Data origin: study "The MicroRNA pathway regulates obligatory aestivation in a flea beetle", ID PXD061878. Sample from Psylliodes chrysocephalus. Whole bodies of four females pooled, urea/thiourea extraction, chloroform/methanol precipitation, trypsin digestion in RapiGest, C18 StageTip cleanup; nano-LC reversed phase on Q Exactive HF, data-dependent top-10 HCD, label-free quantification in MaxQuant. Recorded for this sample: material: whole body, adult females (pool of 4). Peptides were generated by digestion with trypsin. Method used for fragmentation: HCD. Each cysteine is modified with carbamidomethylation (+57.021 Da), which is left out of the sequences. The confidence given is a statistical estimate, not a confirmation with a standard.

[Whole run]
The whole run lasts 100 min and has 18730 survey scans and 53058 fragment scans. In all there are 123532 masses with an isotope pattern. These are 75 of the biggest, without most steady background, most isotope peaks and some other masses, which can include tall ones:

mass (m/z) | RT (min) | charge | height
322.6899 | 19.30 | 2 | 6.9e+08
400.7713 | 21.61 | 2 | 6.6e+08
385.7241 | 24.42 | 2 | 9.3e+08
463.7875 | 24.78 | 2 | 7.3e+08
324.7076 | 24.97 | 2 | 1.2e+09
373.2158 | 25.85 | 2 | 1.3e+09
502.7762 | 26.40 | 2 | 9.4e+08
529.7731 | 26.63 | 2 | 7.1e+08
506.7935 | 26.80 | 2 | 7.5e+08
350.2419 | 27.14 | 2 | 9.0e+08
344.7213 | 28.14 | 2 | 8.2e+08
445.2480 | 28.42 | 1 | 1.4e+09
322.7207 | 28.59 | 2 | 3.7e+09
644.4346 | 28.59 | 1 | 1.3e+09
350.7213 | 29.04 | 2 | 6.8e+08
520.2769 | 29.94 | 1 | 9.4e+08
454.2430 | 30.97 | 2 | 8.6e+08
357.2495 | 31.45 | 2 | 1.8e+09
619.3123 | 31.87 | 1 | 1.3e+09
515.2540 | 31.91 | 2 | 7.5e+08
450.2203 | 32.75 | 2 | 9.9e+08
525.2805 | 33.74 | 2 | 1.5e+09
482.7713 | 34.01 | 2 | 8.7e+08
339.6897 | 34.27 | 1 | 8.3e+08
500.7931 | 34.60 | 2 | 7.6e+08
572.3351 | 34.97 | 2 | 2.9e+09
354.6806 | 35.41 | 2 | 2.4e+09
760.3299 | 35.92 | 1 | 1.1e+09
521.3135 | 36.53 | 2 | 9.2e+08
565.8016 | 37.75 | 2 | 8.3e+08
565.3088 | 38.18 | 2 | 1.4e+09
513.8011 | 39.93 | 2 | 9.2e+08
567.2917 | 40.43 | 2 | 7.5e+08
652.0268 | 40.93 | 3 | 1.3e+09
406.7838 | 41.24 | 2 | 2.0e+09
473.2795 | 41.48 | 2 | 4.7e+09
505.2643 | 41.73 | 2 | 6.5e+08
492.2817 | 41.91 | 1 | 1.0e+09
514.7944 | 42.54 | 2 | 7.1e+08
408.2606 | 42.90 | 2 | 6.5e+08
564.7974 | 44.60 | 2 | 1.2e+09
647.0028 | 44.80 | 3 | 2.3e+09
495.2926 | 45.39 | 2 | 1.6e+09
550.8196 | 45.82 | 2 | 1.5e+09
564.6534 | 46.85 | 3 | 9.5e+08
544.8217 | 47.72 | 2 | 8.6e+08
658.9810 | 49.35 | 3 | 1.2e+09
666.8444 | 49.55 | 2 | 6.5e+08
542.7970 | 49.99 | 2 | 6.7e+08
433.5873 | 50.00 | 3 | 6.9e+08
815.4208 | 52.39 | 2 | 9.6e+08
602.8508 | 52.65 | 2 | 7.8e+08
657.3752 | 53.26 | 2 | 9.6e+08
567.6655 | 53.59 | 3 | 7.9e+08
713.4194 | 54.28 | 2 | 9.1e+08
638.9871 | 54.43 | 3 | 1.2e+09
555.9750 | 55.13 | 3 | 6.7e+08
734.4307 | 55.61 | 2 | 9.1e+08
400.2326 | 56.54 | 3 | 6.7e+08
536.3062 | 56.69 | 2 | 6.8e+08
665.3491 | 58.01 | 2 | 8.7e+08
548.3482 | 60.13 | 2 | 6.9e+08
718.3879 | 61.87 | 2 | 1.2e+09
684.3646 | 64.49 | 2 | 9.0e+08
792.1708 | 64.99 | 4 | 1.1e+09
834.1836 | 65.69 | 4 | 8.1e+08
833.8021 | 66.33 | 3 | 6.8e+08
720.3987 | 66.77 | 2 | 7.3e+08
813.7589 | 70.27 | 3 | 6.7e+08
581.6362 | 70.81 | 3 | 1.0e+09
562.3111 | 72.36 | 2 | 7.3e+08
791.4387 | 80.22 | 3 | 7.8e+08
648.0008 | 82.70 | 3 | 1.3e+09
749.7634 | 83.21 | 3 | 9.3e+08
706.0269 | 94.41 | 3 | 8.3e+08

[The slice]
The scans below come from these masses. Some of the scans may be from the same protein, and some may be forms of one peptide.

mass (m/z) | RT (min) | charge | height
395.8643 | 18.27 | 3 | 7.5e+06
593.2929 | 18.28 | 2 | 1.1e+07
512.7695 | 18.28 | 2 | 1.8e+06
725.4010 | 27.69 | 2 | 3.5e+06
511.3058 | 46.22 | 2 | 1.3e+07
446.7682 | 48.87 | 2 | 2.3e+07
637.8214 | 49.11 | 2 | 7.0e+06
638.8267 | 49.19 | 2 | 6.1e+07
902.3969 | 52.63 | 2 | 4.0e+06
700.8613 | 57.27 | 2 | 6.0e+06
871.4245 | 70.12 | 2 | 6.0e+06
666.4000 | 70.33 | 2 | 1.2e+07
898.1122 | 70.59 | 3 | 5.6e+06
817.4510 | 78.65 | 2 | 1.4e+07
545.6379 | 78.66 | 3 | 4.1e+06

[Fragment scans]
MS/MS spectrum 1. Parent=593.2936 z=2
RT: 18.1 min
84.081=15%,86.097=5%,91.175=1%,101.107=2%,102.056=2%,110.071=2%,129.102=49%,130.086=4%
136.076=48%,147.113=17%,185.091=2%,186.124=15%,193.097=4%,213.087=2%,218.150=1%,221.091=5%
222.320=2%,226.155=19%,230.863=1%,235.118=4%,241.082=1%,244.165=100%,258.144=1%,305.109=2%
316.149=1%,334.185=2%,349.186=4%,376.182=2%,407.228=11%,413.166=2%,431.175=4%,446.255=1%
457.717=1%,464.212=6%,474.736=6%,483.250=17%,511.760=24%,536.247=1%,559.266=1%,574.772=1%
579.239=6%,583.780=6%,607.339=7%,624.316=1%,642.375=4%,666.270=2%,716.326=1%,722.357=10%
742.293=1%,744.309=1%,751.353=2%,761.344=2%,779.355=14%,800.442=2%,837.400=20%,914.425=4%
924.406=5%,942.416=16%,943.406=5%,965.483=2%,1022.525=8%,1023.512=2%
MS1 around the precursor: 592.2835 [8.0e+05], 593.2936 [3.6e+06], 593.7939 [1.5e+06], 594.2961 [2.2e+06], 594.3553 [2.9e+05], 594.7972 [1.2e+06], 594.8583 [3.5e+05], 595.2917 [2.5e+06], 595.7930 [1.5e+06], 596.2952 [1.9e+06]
Candidates, best first:
* YGKDDSLYPK	0.99
From: Uncharacterized protein (PSYICH_LOCUS11205, A0A9P0D744)
Matched peaks:
| m/z | ion |
|---|---|
| 84.081 | imm(K-NH3) |
| 86.097 | imm(L/I) |
| 101.107 | imm(K) |
| 129.102 | y1-H2O |
| 130.086 | y1-NH3 |
| 136.076 | imm(Y) |
| 147.113 | y1 |
| 186.124 | internal GK |
| 193.097 | a2 |
| 221.091 | b2 |
| 226.155 | y2-H2O |
| 244.165 | y2 |
| 316.149 | internal DSL |
| 349.186 | b3 |
| 407.228 | y3 |
| 431.175 | internal DDSL |
| 464.212 | b4 |
| 474.736 | y8-NH3++ |
| 483.250 | y8++ |
| 511.760 | y9++ |
| 579.239 | b5 |
| 607.339 | y5 |
| 666.270 | b6 |
| 761.344 | b7-H2O |
| 779.355 | b7 |
| 837.400 | y7 |
| 914.425 | a8 |
| 924.406 | b8-H2O |
| 942.416 | b8 |
| 965.483 | y8 |

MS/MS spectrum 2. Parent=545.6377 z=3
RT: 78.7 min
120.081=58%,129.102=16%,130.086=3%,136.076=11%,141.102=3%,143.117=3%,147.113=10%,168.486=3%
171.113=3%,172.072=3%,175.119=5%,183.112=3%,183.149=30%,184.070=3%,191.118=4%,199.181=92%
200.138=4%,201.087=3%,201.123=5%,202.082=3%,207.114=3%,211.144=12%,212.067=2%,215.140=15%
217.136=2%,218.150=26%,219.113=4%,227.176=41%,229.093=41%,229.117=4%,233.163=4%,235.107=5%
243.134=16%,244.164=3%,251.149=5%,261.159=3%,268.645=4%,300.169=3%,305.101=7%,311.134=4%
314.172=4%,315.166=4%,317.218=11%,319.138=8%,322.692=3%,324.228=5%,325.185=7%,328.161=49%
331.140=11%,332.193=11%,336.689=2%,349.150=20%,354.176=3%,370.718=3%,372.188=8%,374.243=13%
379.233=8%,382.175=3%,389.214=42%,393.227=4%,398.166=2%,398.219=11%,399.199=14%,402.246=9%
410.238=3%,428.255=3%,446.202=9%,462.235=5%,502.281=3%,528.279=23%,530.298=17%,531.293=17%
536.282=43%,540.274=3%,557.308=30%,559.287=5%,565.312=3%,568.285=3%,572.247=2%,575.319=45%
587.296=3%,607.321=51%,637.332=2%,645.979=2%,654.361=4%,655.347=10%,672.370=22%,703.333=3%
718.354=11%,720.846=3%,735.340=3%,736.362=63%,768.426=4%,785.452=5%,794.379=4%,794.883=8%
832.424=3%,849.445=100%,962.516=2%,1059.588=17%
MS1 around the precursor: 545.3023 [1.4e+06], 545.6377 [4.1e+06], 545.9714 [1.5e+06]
Candidates, best first:
* LIFSNPILEAFGNAK selected as M+1	0.99
From: Myosin-IB (PSYICH_LOCUS792, A0A9P0CFX6)
Matched peaks:
| m/z | ion |
|---|---|
| 120.081 | imm(F) |
| 129.102 | y1-H2O |
| 130.086 | y1-NH3 |
| 147.113 | y1 |
| 172.072 | internal GN |
| 183.149 | internal PI-CO |
| 184.070 | internal SN-H2O |
| 191.118 | internal AF-CO |
| 199.181 | a2 |
| 200.138 | y2-H2O |
| 201.087 | internal EA |
| 201.123 | y2-NH3 |
| 202.082 | internal SN |
| 207.114 | internal FS-CO |
| 211.144 | internal PI |
| 215.140 | internal LE-CO |
| 218.150 | y2 |
| 219.113 | internal AF |
| 227.176 | b2 |
| 233.163 | internal IF-CO |
| 235.107 | internal FS |
| 243.134 | internal LE |
| 261.159 | internal IF |
| 268.645 | y5++ |
| 314.172 | internal LEA |
| 315.166 | y3-NH3 |
| 319.138 | internal FGN |
| 324.228 | internal PIL |
| 325.185 | internal NPI |
| 331.140 | internal FSN-H2O |
| 332.193 | y3 |
| 349.150 | internal FSN |
| 372.188 | y4-NH3 |
| 374.243 | b3 |
| 389.214 | y4 |
| 446.202 | internal FSNP |
| 462.235 | internal IFSN |
| 530.298 | y10++ |
| 536.282 | y5 |
| 557.308 | b5-H2O |
| 575.319 | b5 |
| 607.321 | y6 |
| 654.361 | b6-H2O |
| 655.347 | b6-NH3 |
| 672.370 | b6 |
| 718.354 | y7-H2O |
| 736.362 | y7 |
| 768.426 | b7-NH3 |
| 785.452 | b7 |
| 832.424 | y8-NH3 |
| 849.445 | y8 |
| 1059.588 | y10 |

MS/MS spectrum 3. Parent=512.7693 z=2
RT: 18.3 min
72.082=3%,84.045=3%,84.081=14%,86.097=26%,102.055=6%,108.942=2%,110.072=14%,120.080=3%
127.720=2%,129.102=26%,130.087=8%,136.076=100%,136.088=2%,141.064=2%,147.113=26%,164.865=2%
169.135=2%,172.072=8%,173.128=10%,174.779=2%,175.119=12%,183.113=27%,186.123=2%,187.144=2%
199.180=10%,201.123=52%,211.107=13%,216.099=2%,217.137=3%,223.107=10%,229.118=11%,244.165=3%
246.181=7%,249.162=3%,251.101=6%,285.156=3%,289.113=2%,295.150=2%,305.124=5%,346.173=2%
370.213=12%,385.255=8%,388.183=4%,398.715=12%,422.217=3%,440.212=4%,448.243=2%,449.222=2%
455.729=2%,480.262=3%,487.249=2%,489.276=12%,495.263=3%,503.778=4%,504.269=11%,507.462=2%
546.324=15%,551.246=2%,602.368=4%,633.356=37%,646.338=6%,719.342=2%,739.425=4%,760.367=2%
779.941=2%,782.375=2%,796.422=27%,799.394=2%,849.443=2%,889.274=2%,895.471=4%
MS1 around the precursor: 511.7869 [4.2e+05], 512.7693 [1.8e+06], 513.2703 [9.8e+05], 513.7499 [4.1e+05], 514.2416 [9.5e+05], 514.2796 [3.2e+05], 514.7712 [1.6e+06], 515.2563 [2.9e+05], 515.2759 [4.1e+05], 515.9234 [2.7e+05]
Candidates, best first:
* EVYSSNVVK	0.95
From: Myosin-IB (PSYICH_LOCUS792, A0A9P0CFX6)
Matched peaks:
| m/z | ion |
|---|---|
| 72.082 | imm(V) |
| 84.045 | imm(E-H2O) |
| 84.081 | imm(K-NH3) |
| 102.055 | a1 |
| 129.102 | y1-H2O |
| 130.087 | y1-NH3 |
| 136.076 | imm(Y) |
| 147.113 | y1 |
| 201.123 | a2 |
| 211.107 | b2-H2O |
| 223.107 | internal YS-CO |
| 229.118 | b2 |
| 246.181 | y2 |
| 251.101 | internal YS |
| 289.113 | internal SSN |
| 388.183 | internal SSNV |
| 398.715 | y7++ |
| 448.243 | y8++ |
| 546.324 | y5 |
| 633.356 | y6 |
| 796.422 | y7 |

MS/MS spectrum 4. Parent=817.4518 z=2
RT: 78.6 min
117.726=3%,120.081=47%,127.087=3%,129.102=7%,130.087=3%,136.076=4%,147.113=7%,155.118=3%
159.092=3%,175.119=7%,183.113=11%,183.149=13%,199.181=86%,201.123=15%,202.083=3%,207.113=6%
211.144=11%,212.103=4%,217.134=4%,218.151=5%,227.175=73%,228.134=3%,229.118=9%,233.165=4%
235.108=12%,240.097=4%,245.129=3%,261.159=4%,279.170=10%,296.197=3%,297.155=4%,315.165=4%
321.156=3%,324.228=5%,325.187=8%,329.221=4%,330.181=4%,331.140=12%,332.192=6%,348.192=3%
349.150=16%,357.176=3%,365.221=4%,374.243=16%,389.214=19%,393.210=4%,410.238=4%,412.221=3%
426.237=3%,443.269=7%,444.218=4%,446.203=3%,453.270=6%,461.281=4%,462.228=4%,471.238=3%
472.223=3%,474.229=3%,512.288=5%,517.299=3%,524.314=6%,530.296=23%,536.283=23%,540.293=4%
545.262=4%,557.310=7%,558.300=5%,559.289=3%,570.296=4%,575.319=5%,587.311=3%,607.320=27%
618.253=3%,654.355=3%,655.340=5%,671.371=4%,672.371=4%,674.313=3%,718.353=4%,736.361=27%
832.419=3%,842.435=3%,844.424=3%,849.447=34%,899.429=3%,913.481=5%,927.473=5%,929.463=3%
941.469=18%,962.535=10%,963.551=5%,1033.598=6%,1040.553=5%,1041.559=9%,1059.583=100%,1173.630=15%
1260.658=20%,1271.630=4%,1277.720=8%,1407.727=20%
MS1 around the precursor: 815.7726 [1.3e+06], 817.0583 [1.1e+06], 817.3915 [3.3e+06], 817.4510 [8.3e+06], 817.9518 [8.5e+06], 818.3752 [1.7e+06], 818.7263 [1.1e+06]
Candidates, best first:
* LIFSNPILEAFGNAK	0.99
From: Myosin-IB (PSYICH_LOCUS792, A0A9P0CFX6)
Matched peaks:
| m/z | ion |
|---|---|
| 120.081 | imm(F) |
| 129.102 | y1-H2O |
| 130.087 | y1-NH3 |
| 147.113 | y1 |
| 183.149 | internal PI-CO |
| 199.181 | a2 |
| 201.123 | y2-NH3 |
| 202.083 | internal SN |
| 207.113 | internal FS-CO |
| 211.144 | internal PI |
| 212.103 | internal NP |
| 218.151 | y2 |
| 227.175 | b2 |
| 233.165 | internal IF-CO |
| 235.108 | internal FS |
| 261.159 | internal IF |
| 315.165 | y3-NH3 |
| 324.228 | internal PIL |
| 325.187 | internal NPI |
| 330.181 | internal IFS-H2O |
| 331.140 | internal FSN-H2O |
| 332.192 | y3 |
| 348.192 | internal IFS |
| 349.150 | internal FSN |
| 374.243 | b3 |
| 389.214 | y4 |
| 412.221 | internal SNPI |
| 443.269 | b4-H2O |
| 446.203 | internal FSNP |
| 453.270 | internal PILE |
| 461.281 | b4 |
| 530.296 | y10++ |
| 536.283 | y5 |
| 557.310 | b5-H2O |
| 575.319 | b5 |
| 587.311 | y11++ |
| 607.320 | y6 |
| 654.355 | b6-H2O |
| 655.340 | b6-NH3 |
| 671.371 | internal PILEAF |
| 672.371 | b6 |
| 718.353 | y7-H2O |
| 736.361 | y7 |
| 832.419 | y8-NH3 |
| 849.447 | y8 |
| 962.535 | y9 |
| 1059.583 | y10 |
| 1173.630 | y11 |
| 1260.658 | y12 |
| 1407.727 | y13 |

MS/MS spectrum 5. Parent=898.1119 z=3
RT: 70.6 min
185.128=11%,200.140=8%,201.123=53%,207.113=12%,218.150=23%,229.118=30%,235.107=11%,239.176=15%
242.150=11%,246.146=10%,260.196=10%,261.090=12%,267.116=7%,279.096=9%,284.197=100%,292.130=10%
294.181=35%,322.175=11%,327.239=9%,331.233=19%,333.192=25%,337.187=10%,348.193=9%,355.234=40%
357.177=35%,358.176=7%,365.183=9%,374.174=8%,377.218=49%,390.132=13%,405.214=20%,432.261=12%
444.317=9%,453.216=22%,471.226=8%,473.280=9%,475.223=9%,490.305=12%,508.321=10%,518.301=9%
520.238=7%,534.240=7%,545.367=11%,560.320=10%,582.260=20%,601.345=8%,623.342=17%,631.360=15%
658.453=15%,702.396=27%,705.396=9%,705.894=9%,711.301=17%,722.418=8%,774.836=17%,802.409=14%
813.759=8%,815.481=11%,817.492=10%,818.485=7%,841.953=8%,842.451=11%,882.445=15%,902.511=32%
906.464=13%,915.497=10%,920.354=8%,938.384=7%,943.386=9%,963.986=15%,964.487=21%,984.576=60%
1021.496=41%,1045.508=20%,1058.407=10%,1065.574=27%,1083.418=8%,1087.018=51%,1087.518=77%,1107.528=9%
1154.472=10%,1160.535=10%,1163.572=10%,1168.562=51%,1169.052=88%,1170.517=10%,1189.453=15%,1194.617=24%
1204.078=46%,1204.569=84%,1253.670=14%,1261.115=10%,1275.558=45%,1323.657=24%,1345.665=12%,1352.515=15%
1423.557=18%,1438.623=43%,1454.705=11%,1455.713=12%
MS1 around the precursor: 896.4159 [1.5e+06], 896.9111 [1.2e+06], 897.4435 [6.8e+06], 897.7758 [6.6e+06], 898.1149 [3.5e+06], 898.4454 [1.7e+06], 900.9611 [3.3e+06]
Candidates, best first:
* GLIAYMDDECLRPGDPNDITLLAK selected as M+2	0.99
From: Myosin-IB (PSYICH_LOCUS792, A0A9P0CFX6)
Matched peaks:
| m/z | ion |
|---|---|
| 200.140 | y2-H2O |
| 201.123 | y2-NH3 |
| 218.150 | y2 |
| 284.197 | b3 |
| 327.239 | a4 |
| 331.233 | y3 |
| 348.193 | internal IAY |
| 355.234 | b4 |
| 444.317 | y4 |
| 490.305 | a5 |
| 518.301 | b5 |
| 545.367 | y5 |
| 658.453 | y6 |
| 705.396 | y13++ |
| 705.894 | y13++ isotope |
| 841.953 | y15++ |
| 842.451 | y15++ isotope |
| 906.464 | y16++ |
| 963.986 | y17++ |
| 964.487 | y17++ isotope |
| 984.576 | y9 |
| 1021.496 | y18++ |
| 1087.018 | y19++ |
| 1087.518 | y19++ isotope |
| 1168.562 | y20++ |
| 1204.078 | y21++ |
| 1253.670 | y12 |
| 1345.665 | precursor++ |

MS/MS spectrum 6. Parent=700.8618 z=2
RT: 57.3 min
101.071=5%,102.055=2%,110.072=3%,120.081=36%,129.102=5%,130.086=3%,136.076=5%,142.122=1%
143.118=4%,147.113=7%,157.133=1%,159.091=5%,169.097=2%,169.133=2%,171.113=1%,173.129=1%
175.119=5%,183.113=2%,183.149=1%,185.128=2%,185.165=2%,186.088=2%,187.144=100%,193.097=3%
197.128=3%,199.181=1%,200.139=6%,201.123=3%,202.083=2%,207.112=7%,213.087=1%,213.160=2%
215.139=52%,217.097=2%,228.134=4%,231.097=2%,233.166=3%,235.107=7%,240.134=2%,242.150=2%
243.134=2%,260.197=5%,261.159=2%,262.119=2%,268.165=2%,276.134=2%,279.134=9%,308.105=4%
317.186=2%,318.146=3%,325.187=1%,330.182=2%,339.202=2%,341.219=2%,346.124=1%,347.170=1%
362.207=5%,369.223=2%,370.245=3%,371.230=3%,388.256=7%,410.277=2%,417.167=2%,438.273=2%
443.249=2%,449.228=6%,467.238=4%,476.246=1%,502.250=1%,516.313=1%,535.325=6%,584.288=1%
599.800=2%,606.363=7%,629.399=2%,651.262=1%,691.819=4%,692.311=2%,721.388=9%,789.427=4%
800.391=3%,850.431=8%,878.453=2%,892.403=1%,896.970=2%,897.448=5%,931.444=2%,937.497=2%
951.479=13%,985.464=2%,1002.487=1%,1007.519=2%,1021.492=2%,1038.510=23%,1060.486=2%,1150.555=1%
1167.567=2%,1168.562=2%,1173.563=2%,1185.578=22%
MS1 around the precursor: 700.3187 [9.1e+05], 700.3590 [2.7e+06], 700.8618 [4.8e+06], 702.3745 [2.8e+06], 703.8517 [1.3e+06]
Candidates, best first:
* TLFSTEDAFQLK selected as M+1	0.99
From: Myosin-IB (PSYICH_LOCUS792, A0A9P0CFX6)
Matched peaks:
| m/z | ion |
|---|---|
| 101.071 | imm(Q) |
| 102.055 | imm(E) |
| 120.081 | imm(F) |
| 129.102 | y1-H2O |
| 130.086 | y1-NH3 |
| 147.113 | y1 |
| 187.144 | a2 |
| 197.128 | b2-H2O |
| 207.112 | internal FS-CO |
| 213.087 | internal TE-H2O |
| 215.139 | b2 |
| 217.097 | internal FS-H2O |
| 231.097 | internal TE |
| 233.166 | internal LF-CO |
| 235.107 | internal FS |
| 242.150 | internal QL |
| 260.197 | y2 |
| 261.159 | internal LF |
| 276.134 | internal FQ |
| 346.124 | internal TED |
| 347.170 | internal AFQ |
| 362.207 | b3 |
| 370.245 | y3-H2O |
| 371.230 | y3-NH3 |
| 388.256 | y3 |
| 467.238 | y8-H2O++ |
| 476.246 | y8++ |
| 535.325 | y4 |
| 584.288 | y10-H2O++ |
| 606.363 | y5 |
| 721.388 | y6 |
| 850.431 | y7 |
| 951.479 | y8 |
| 1021.492 | y9-NH3 |
| 1038.510 | y9 |
| 1167.567 | y10-H2O |
| 1168.562 | y10-NH3 |
| 1185.578 | y10 |

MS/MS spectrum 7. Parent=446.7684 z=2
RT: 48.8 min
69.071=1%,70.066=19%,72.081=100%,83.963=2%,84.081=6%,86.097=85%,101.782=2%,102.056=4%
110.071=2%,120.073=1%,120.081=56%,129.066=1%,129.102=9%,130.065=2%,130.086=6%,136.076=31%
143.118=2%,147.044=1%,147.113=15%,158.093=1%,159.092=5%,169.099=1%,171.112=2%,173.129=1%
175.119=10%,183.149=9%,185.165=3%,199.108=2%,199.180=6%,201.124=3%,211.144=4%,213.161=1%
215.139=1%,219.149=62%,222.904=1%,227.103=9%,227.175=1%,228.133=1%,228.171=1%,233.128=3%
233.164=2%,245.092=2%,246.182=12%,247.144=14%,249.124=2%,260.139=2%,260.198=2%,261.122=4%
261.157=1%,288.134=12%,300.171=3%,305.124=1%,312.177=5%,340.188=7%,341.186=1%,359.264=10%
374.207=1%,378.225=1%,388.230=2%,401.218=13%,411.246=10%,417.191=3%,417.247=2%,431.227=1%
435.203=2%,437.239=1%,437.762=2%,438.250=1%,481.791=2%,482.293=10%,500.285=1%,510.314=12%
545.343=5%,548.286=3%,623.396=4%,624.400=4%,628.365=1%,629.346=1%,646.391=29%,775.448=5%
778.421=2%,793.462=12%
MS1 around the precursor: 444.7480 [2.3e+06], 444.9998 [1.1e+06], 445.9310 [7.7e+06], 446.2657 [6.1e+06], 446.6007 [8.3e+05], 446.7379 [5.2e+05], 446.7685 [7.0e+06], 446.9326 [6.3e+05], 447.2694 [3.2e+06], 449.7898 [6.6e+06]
Candidates, best first:
* VFTWLVK	0.99
From: Myosin-IB (PSYICH_LOCUS792, A0A9P0CFX6)
Matched peaks:
| m/z | ion |
|---|---|
| 72.081 | imm(V) |
| 84.081 | imm(K-NH3) |
| 86.097 | imm(L/I) |
| 120.081 | imm(F) |
| 129.102 | y1-H2O |
| 130.086 | y1-NH3 |
| 147.113 | y1 |
| 159.092 | imm(W) |
| 185.165 | internal LV-CO |
| 213.161 | internal LV |
| 219.149 | a2 |
| 228.171 | y2-H2O |
| 246.182 | y2 |
| 247.144 | b2 |
| 249.124 | internal FT |
| 260.139 | internal TW-CO |
| 288.134 | internal TW |
| 300.171 | internal WL |
| 359.264 | y3 |
| 388.230 | y6-H2O++ |
| 401.218 | internal TWL |
| 417.191 | internal FTW-H2O |
| 435.203 | internal FTW |
| 437.762 | precursor-H2O++ |
| 438.250 | precursor-NH3++ |
| 500.285 | internal TWLV |
| 545.343 | y4 |
| 548.286 | internal FTWL |
| 629.346 | b5-H2O |
| 646.391 | y5 |
| 775.448 | y6-H2O |
| 793.462 | y6 |

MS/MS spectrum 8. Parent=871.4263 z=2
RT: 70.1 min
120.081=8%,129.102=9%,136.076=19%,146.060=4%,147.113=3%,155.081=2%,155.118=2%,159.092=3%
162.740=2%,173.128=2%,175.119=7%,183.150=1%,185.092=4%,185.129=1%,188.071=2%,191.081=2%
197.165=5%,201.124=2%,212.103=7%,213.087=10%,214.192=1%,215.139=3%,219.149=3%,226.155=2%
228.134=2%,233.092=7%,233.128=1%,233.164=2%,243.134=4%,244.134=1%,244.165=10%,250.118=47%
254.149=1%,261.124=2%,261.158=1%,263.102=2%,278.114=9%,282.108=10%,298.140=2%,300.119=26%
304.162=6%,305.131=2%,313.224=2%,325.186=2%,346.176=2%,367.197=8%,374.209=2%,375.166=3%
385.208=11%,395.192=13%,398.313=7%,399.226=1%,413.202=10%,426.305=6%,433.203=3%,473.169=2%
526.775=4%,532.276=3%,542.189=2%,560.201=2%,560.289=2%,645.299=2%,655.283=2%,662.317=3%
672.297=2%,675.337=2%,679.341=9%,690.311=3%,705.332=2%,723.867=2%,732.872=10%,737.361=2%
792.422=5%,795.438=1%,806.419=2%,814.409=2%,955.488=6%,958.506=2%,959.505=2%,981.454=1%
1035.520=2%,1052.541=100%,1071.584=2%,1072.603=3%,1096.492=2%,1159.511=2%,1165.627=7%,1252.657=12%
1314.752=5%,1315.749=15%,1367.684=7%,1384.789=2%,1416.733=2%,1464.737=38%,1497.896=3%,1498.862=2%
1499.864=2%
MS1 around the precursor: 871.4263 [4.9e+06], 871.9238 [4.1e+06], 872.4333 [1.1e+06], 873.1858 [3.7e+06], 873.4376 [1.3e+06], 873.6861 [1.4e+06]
Candidates, best first:
* NYPDSLPYLFVEER	0.99
From: Myosin-IB (PSYICH_LOCUS792, A0A9P0CFX6)
Matched peaks:
| m/z | ion |
|---|---|
| 120.081 | imm(F) |
| 136.076 | imm(Y) |
| 173.128 | internal SL-CO |
| 175.119 | y1 |
| 185.092 | internal PD-CO |
| 201.124 | internal SL |
| 213.087 | internal PD |
| 233.128 | internal YP-CO |
| 233.164 | internal LF-CO |
| 250.118 | a2 |
| 261.124 | internal YP |
| 261.158 | internal LF |
| 278.114 | b2 |
| 282.108 | internal PDS-H2O |
| 300.119 | internal PDS |
| 304.162 | y2 |
| 374.209 | internal LPY |
| 375.166 | b3 |
| 413.202 | internal PDSL |
| 433.203 | y3 |
| 473.169 | b4-NH3 |
| 526.775 | y8++ |
| 532.276 | y4 |
| 560.201 | b5-NH3 |
| 662.317 | y5-NH3 |
| 672.297 | b6-H2O |
| 675.337 | y11-H2O++ |
| 679.341 | y5 |
| 690.311 | b6 |
| 723.867 | y12-H2O++ |
| 732.872 | y12++ |
| 792.422 | y6 |
| 814.409 | y13++ |
| 955.488 | y7 |
| 1035.520 | y8-NH3 |
| 1052.541 | y8 |
| 1165.627 | y9 |
| 1252.657 | y10 |
| 1367.684 | y11 |
| 1464.737 | y12 |

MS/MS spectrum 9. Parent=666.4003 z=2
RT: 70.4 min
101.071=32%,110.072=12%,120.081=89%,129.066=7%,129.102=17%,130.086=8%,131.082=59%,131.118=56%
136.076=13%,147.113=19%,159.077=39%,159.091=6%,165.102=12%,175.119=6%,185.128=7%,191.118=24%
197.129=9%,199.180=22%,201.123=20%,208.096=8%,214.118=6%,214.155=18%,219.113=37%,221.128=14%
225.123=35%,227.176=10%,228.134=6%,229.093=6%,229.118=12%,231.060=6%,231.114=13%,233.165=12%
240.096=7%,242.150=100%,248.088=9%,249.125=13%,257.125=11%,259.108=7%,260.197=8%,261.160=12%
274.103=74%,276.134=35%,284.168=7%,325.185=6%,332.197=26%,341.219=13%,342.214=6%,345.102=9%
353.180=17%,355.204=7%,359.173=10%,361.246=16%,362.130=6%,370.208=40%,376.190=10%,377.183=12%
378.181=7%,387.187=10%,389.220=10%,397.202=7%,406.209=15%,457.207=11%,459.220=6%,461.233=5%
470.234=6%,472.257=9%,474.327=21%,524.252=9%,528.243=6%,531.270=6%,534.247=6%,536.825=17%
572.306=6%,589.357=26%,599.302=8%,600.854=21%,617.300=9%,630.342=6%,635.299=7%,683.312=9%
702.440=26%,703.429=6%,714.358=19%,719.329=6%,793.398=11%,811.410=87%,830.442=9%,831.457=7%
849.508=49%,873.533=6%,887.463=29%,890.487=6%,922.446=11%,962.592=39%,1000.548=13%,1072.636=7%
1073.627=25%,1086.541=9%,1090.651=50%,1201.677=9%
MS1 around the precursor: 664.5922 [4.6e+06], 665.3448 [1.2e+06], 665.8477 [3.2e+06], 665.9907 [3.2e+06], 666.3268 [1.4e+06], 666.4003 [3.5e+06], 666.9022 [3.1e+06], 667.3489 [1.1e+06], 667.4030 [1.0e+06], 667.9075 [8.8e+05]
Candidates, best first:
* LQQLFIDLTLK	0.99
From: Myosin-IB (PSYICH_LOCUS792, A0A9P0CFX6)
Matched peaks:
| m/z | ion |
|---|---|
| 101.071 | imm(Q) |
| 120.081 | imm(F) |
| 129.102 | y1-H2O |
| 130.086 | y1-NH3 |
| 147.113 | y1 |
| 214.155 | a2 |
| 225.123 | b2-NH3 |
| 242.150 | b2 |
| 260.197 | y2 |
| 342.214 | a3 |
| 353.180 | b3-NH3 |
| 361.246 | y3 |
| 370.208 | b3 |
| 376.190 | internal FID |
| 389.220 | internal QLF |
| 474.327 | y4 |
| 536.825 | y9-H2O++ |
| 589.357 | y5 |
| 600.854 | y10-H2O++ |
| 702.440 | y6 |
| 849.508 | y7 |
| 962.592 | y8 |
| 1072.636 | y9-H2O |
| 1073.627 | y9-NH3 |
| 1090.651 | y9 |
| 1201.677 | y10-NH3 |
Probable co-eluting peptide: AFLLGPWIESAK/2 at m/z 666.37, with b2 219.113, b3 332.197, y7 830.442, y8 887.463, y9 1000.548

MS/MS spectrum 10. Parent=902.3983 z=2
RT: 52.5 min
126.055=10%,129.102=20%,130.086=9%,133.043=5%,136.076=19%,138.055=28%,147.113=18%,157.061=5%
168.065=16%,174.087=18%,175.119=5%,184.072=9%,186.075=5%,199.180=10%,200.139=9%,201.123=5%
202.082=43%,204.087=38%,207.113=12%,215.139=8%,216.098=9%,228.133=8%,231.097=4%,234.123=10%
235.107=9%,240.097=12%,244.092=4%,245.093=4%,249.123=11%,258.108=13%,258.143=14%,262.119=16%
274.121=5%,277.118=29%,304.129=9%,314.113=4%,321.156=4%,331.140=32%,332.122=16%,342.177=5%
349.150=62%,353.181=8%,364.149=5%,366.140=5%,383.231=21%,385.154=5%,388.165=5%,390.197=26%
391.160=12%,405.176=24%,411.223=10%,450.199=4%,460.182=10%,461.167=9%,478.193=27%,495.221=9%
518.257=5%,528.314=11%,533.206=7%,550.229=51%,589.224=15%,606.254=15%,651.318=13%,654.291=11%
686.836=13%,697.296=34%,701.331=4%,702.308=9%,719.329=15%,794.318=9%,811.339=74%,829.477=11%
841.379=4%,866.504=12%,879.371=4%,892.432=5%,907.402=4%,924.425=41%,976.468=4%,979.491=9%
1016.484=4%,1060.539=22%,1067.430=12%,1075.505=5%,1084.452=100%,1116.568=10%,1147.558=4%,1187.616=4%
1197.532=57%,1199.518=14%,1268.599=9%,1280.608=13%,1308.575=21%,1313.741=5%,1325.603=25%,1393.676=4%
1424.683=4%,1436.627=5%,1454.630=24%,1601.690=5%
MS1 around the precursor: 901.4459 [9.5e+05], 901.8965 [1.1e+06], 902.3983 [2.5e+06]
Candidates, best first:
* NSFEQLCINFCNEK selected as M+1	0.99
From: Myosin-IB (PSYICH_LOCUS792, A0A9P0CFX6)
Matched peaks:
| m/z | ion |
|---|---|
| 129.102 | y1-H2O |
| 130.086 | y1-NH3 |
| 133.043 | imm(C(cam)) |
| 147.113 | y1 |
| 174.087 | a2 |
| 184.072 | b2-H2O |
| 200.139 | internal IN-CO |
| 202.082 | b2 |
| 207.113 | internal SF-CO |
| 216.098 | internal NE-CO |
| 228.133 | internal IN |
| 234.123 | internal NF-CO |
| 235.107 | internal SF |
| 240.097 | internal EQ-H2O |
| 244.092 | internal NE |
| 249.123 | internal FE-CO |
| 258.108 | internal EQ |
| 258.143 | y2-H2O |
| 262.119 | internal NF |
| 274.121 | internal LC |
| 277.118 | internal FE |
| 321.156 | a3 |
| 331.140 | b3-H2O |
| 332.122 | b3-NH3 |
| 349.150 | b3 |
| 364.149 | internal SFE |
| 388.165 | internal CIN |
| 390.197 | y3 |
| 405.176 | internal FEQ |
| 450.199 | a4 |
| 460.182 | b4-H2O |
| 461.167 | b4-NH3 |
| 478.193 | b4 |
| 518.257 | internal FEQL |
| 533.206 | y4-NH3 |
| 550.229 | y4 |
| 589.224 | b5-NH3 |
| 606.254 | b5 |
| 654.291 | y10-H2O++ |
| 697.296 | y5 |
| 701.331 | b6-H2O |
| 702.308 | b6-NH3 |
| 719.329 | b6 |
| 794.318 | y6-NH3 |
| 811.339 | y6 |
| 879.371 | b7 |
| 907.402 | y7-NH3 |
| 924.425 | y7 |
| 1067.430 | y8-NH3 |
| 1084.452 | y8 |
| 1197.532 | y9 |
| 1308.575 | y10-NH3 |
| 1325.603 | y10 |
| 1436.627 | y11-H2O |
| 1454.630 | y11 |
| 1601.690 | y12 |

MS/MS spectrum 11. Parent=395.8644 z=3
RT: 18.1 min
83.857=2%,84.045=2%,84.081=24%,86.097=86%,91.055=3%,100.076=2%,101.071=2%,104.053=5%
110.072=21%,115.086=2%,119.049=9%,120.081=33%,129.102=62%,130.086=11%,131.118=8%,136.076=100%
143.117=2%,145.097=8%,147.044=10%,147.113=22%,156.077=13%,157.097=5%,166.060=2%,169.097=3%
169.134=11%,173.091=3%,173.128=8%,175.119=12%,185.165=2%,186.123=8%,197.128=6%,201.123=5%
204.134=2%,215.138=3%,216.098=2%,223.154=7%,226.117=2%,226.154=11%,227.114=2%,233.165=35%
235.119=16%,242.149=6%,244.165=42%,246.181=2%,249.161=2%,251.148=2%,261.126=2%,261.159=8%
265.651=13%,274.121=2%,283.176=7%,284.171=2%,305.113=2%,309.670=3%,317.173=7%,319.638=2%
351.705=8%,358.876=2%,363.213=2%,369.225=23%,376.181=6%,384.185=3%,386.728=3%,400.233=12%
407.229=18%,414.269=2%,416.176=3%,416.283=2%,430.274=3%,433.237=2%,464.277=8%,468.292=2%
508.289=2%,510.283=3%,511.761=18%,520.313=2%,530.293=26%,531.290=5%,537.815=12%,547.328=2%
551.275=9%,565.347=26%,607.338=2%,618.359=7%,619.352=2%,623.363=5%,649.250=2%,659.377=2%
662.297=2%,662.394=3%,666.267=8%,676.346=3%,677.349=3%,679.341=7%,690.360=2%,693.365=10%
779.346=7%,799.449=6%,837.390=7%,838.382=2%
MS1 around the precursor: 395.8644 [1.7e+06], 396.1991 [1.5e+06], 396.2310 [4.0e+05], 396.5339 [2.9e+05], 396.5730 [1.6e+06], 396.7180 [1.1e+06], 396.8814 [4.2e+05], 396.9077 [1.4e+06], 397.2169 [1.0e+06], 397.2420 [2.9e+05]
Same neutral mass as scan 1, in a different charge state and at about the same time. Recurring here: that scan's b6, y1, y2, y3, y5, y7 and y9++.
Candidates, best first:
* YGKDDSLYPK	0.99
From: Uncharacterized protein (PSYICH_LOCUS11205, A0A9P0D744)
Matched peaks:
| m/z | ion |
|---|---|
| 84.081 | imm(K-NH3) |
| 86.097 | imm(L/I) |
| 129.102 | y1-H2O |
| 130.086 | y1-NH3 |
| 136.076 | imm(Y) |
| 147.113 | y1 |
| 226.154 | y2-H2O |
| 244.165 | y2 |
| 407.229 | y3 |
| 416.176 | internal GKDD |
| 511.761 | y9++ |
| 520.313 | y4 |
| 607.338 | y5 |
| 649.250 | b6-NH3 |
| 666.267 | b6 |
| 837.390 | y7 |
Probable co-eluting peptide: LFKPHPVPPR/3 at m/z 396.57, with y1 175.119, b2 261.159, y3 369.225, y4 468.292, y5 565.347, b5 623.363

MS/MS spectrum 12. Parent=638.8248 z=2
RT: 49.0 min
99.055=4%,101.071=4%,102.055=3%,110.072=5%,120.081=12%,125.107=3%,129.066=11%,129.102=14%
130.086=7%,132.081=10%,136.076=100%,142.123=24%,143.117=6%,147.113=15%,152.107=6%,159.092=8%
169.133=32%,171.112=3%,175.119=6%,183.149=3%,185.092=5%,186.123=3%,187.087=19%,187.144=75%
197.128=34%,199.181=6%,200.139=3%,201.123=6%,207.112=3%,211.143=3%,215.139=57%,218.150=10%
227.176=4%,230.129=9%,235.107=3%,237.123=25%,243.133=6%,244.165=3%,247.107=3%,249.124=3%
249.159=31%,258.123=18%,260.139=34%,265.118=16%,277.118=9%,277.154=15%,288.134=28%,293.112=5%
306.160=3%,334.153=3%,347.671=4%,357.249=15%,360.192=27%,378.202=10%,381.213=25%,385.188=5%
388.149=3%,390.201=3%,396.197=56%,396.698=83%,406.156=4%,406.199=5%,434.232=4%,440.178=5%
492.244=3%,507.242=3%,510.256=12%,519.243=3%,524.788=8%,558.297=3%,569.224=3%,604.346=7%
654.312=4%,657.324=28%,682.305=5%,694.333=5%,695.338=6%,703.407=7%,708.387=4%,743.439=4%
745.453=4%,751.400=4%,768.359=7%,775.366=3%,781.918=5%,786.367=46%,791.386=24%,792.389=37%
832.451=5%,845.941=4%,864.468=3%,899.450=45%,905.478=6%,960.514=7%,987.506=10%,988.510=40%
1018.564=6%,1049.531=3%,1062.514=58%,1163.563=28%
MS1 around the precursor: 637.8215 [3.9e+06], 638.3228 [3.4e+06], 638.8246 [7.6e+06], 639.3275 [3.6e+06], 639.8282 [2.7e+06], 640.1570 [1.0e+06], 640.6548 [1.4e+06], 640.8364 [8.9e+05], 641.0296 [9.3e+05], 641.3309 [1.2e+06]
Candidates, best first:
* TWPVPPYVCR selected as M+2	0.40
* something unlisted	0.60
From: Myosin-IB (PSYICH_LOCUS792, A0A9P0CFX6), if the peptide is right
Matched peaks:
| m/z | ion |
|---|---|
| 136.076 | imm(Y) |
| 159.092 | imm(W) |
| 175.119 | y1 |
| 260.139 | a2 |
| 288.134 | b2 |
| 347.671 | y5++ |
| 385.188 | b3 |
| 396.197 | y6++ |
| 396.698 | y6++ isotope |
| 694.333 | y5 |
| 695.338 | y5 isotope |
| 791.386 | y6 |
| 792.389 | y6 isotope |
| 987.506 | y8 |
| 988.510 | y8 isotope |

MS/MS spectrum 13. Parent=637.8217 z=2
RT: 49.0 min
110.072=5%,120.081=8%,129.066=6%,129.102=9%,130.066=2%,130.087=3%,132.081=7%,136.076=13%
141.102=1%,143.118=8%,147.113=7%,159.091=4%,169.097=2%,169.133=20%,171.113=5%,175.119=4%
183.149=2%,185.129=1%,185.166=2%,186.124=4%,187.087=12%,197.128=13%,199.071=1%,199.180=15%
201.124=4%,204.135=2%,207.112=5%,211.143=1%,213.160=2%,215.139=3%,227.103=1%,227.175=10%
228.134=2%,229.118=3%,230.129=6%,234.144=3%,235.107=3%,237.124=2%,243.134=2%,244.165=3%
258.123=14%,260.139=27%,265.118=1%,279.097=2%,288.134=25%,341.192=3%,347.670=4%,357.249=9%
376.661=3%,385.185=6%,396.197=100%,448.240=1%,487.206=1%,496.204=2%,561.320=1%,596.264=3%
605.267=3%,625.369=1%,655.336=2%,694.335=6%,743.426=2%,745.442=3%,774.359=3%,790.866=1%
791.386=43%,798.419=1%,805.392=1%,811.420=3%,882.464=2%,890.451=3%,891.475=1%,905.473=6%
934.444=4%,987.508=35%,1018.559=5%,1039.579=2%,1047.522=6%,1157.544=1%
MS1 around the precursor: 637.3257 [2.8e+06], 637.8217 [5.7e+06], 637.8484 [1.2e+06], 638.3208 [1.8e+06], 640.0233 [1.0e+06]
Candidates, best first:
* TWPVPPYVCR	0.80
* something unlisted	0.20
From: Myosin-IB (PSYICH_LOCUS792, A0A9P0CFX6), if the peptide is right
Matched peaks:
| m/z | ion |
|---|---|
| 136.076 | imm(Y) |
| 159.091 | imm(W) |
| 169.133 | internal PV-CO |
| 175.119 | y1 |
| 197.128 | internal PV |
| 260.139 | a2 |
| 288.134 | b2 |
| 347.670 | y5++ |
| 385.185 | b3 |
| 396.197 | y6++ |
| 694.335 | y5 |
| 774.359 | y6-NH3 |
| 791.386 | y6 |
| 890.451 | y7 |
| 987.508 | y8 |
Probable co-eluting peptide: ILIEDELVDSK/2 at m/z 637.35, with y1 147.113, b2 227.175, y2 234.144, y4 448.240, y5 561.320, y7 805.392, y9 1047.522

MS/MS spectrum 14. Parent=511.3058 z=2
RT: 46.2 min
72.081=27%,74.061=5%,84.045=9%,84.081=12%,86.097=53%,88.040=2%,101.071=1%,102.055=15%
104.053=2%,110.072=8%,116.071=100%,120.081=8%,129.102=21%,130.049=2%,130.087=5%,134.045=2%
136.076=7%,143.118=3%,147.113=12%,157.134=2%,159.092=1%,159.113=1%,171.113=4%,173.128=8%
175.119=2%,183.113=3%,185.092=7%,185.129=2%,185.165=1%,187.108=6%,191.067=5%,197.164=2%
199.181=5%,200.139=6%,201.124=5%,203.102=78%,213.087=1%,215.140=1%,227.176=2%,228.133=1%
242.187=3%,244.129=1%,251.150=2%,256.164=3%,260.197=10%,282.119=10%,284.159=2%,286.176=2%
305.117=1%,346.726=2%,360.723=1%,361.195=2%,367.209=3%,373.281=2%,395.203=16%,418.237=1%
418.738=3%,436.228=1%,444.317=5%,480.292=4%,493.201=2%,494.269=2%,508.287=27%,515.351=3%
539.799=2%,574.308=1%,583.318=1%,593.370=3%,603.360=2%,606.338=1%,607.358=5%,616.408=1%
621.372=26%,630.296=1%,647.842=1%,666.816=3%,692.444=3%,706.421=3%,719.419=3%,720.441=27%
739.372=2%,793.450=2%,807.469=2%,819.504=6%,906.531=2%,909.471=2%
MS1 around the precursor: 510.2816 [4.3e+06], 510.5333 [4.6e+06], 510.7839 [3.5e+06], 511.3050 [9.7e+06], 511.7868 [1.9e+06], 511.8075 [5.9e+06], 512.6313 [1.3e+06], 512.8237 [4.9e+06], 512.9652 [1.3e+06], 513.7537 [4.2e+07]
Candidates, best first:
* SGHLLIVVSP	0.99
From: Myosin-IB (PSYICH_LOCUS792, A0A9P0CFX6)
Matched peaks:
| m/z | ion |
|---|---|
| 72.081 | imm(V) |
| 86.097 | imm(L/I) |
| 110.072 | imm(H) |
| 116.071 | y1 |
| 159.113 | internal VS-CO |
| 185.092 | y2-H2O |
| 187.108 | internal VS |
| 199.181 | internal LL-CO |
| 203.102 | y2 |
| 227.176 | internal LL |
| 251.150 | internal HL |
| 282.119 | b3 |
| 284.159 | y3-H2O |
| 286.176 | internal VVS |
| 360.723 | b7++ |
| 367.209 | a4 |
| 395.203 | b4 |
| 480.292 | a5 |
| 508.287 | b5 |
| 603.360 | b6-H2O |
| 621.372 | b6 |
| 692.444 | a7 |
| 720.441 | b7 |
| 819.504 | b8 |
| 906.531 | b9 |

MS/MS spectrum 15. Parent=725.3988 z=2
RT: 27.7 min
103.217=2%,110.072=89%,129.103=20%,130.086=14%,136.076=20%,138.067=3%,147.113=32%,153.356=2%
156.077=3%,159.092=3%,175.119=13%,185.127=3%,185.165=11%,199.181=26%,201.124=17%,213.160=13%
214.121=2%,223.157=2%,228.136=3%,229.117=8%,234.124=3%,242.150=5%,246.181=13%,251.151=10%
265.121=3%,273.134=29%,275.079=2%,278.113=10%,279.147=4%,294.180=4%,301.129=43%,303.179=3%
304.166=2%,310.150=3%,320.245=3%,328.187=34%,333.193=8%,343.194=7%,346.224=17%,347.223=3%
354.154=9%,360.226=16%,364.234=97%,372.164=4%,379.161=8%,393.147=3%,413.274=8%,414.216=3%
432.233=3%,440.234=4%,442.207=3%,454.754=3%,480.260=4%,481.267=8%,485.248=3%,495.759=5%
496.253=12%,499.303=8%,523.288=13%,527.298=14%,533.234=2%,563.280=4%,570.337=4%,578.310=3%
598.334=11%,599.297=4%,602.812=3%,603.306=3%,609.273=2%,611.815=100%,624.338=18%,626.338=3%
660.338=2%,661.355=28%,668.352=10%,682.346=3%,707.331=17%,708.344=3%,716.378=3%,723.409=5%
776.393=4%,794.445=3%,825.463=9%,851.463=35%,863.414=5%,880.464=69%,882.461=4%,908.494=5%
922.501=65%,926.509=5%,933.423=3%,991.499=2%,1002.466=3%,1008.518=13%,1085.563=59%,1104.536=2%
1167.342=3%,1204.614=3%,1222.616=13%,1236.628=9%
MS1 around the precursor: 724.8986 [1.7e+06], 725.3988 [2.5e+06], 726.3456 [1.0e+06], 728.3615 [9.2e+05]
Candidates, best first:
* LIHYAGAVTYNVK selected as M+1	0.99
From: Myosin-IB (PSYICH_LOCUS792, A0A9P0CFX6)
Matched peaks:
| m/z | ion |
|---|---|
| 110.072 | imm(H) |
| 129.103 | y1-H2O |
| 130.086 | y1-NH3 |
| 136.076 | imm(Y) |
| 147.113 | y1 |
| 199.181 | a2 |
| 201.124 | internal VT |
| 214.121 | internal NV |
| 223.157 | internal IH-CO |
| 228.136 | internal GAV |
| 246.181 | y2 |
| 251.151 | internal IH |
| 265.121 | internal TY |
| 273.134 | internal HY-CO |
| 278.113 | internal YN |
| 301.129 | internal HY |
| 328.187 | b6++ |
| 343.194 | y3-NH3 |
| 346.224 | b3-H2O |
| 360.226 | y3 |
| 364.234 | b3 |
| 372.164 | internal HYA |
| 379.161 | internal TYN |
| 414.216 | internal IHY |
| 454.754 | b9-H2O++ |
| 485.248 | internal IHYA |
| 499.303 | a4 |
| 523.288 | y4 |
| 527.298 | b4 |
| 570.337 | a5 |
| 598.334 | b5 |
| 602.812 | y11-H2O++ |
| 603.306 | y11-NH3++ |
| 611.815 | y11++ |
| 624.338 | y5 |
| 668.352 | y12++ |
| 716.378 | precursor-NH3++ |
| 723.409 | y6 |
| 794.445 | y7 |
| 825.463 | b8 |
| 851.463 | y8 |
| 908.494 | b9-H2O |
| 922.501 | y9 |
| 926.509 | b9 |
| 1085.563 | y10 |
| 1204.614 | y11-H2O |
| 1222.616 | y11 |

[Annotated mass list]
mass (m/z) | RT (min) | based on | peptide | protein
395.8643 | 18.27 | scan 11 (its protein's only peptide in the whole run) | YGKDDSLYPK | Uncharacterized protein (A0A9P0D744) (rests on one peptide)
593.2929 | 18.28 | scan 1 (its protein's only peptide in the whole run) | YGKDDSLYPK | Uncharacterized protein (A0A9P0D744) (rests on one peptide)
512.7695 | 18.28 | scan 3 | EVYSSNVVK | Myosin-IB (A0A9P0CFX6)
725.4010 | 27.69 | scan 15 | LIHYAGAVTYNVK selected as M+1 | Myosin-IB (A0A9P0CFX6)
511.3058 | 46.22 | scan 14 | SGHLLIVVSP | Myosin-IB (A0A9P0CFX6)
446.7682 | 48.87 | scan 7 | VFTWLVK | Myosin-IB (A0A9P0CFX6)
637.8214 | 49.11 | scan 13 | TWPVPPYVCR (uncertain) | Myosin-IB (A0A9P0CFX6), if the peptide is right
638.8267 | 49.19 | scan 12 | TWPVPPYVCR selected as M+2 (only a guess) | Myosin-IB (A0A9P0CFX6), if the peptide is right
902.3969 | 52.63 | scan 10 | NSFEQLCINFCNEK selected as M+1 | Myosin-IB (A0A9P0CFX6)
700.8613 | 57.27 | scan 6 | TLFSTEDAFQLK selected as M+1 | Myosin-IB (A0A9P0CFX6)
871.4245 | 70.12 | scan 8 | NYPDSLPYLFVEER | Myosin-IB (A0A9P0CFX6)
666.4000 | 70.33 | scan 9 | LQQLFIDLTLK | Myosin-IB (A0A9P0CFX6)
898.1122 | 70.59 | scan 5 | GLIAYMDDECLRPGDPNDITLLAK selected as M+2 | Myosin-IB (A0A9P0CFX6)
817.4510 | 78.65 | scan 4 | LIFSNPILEAFGNAK | Myosin-IB (A0A9P0CFX6)
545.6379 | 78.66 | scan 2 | LIFSNPILEAFGNAK selected as M+1 | Myosin-IB (A0A9P0CFX6)

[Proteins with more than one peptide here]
- Scans 2, 3, 4, 5, 6, 7, 8, 9, 10, 14 and 15: 10 peptides of Myosin-IB (PSYICH_LOCUS792, A0A9P0CFX6). These scans cover residues 139-153, 353-359, 390-414, 448-471, 503-515, 681-692, 846-859, 880-888 and 1014-1023 of its 1023 residues. Scans 12 and 13 may belong here too.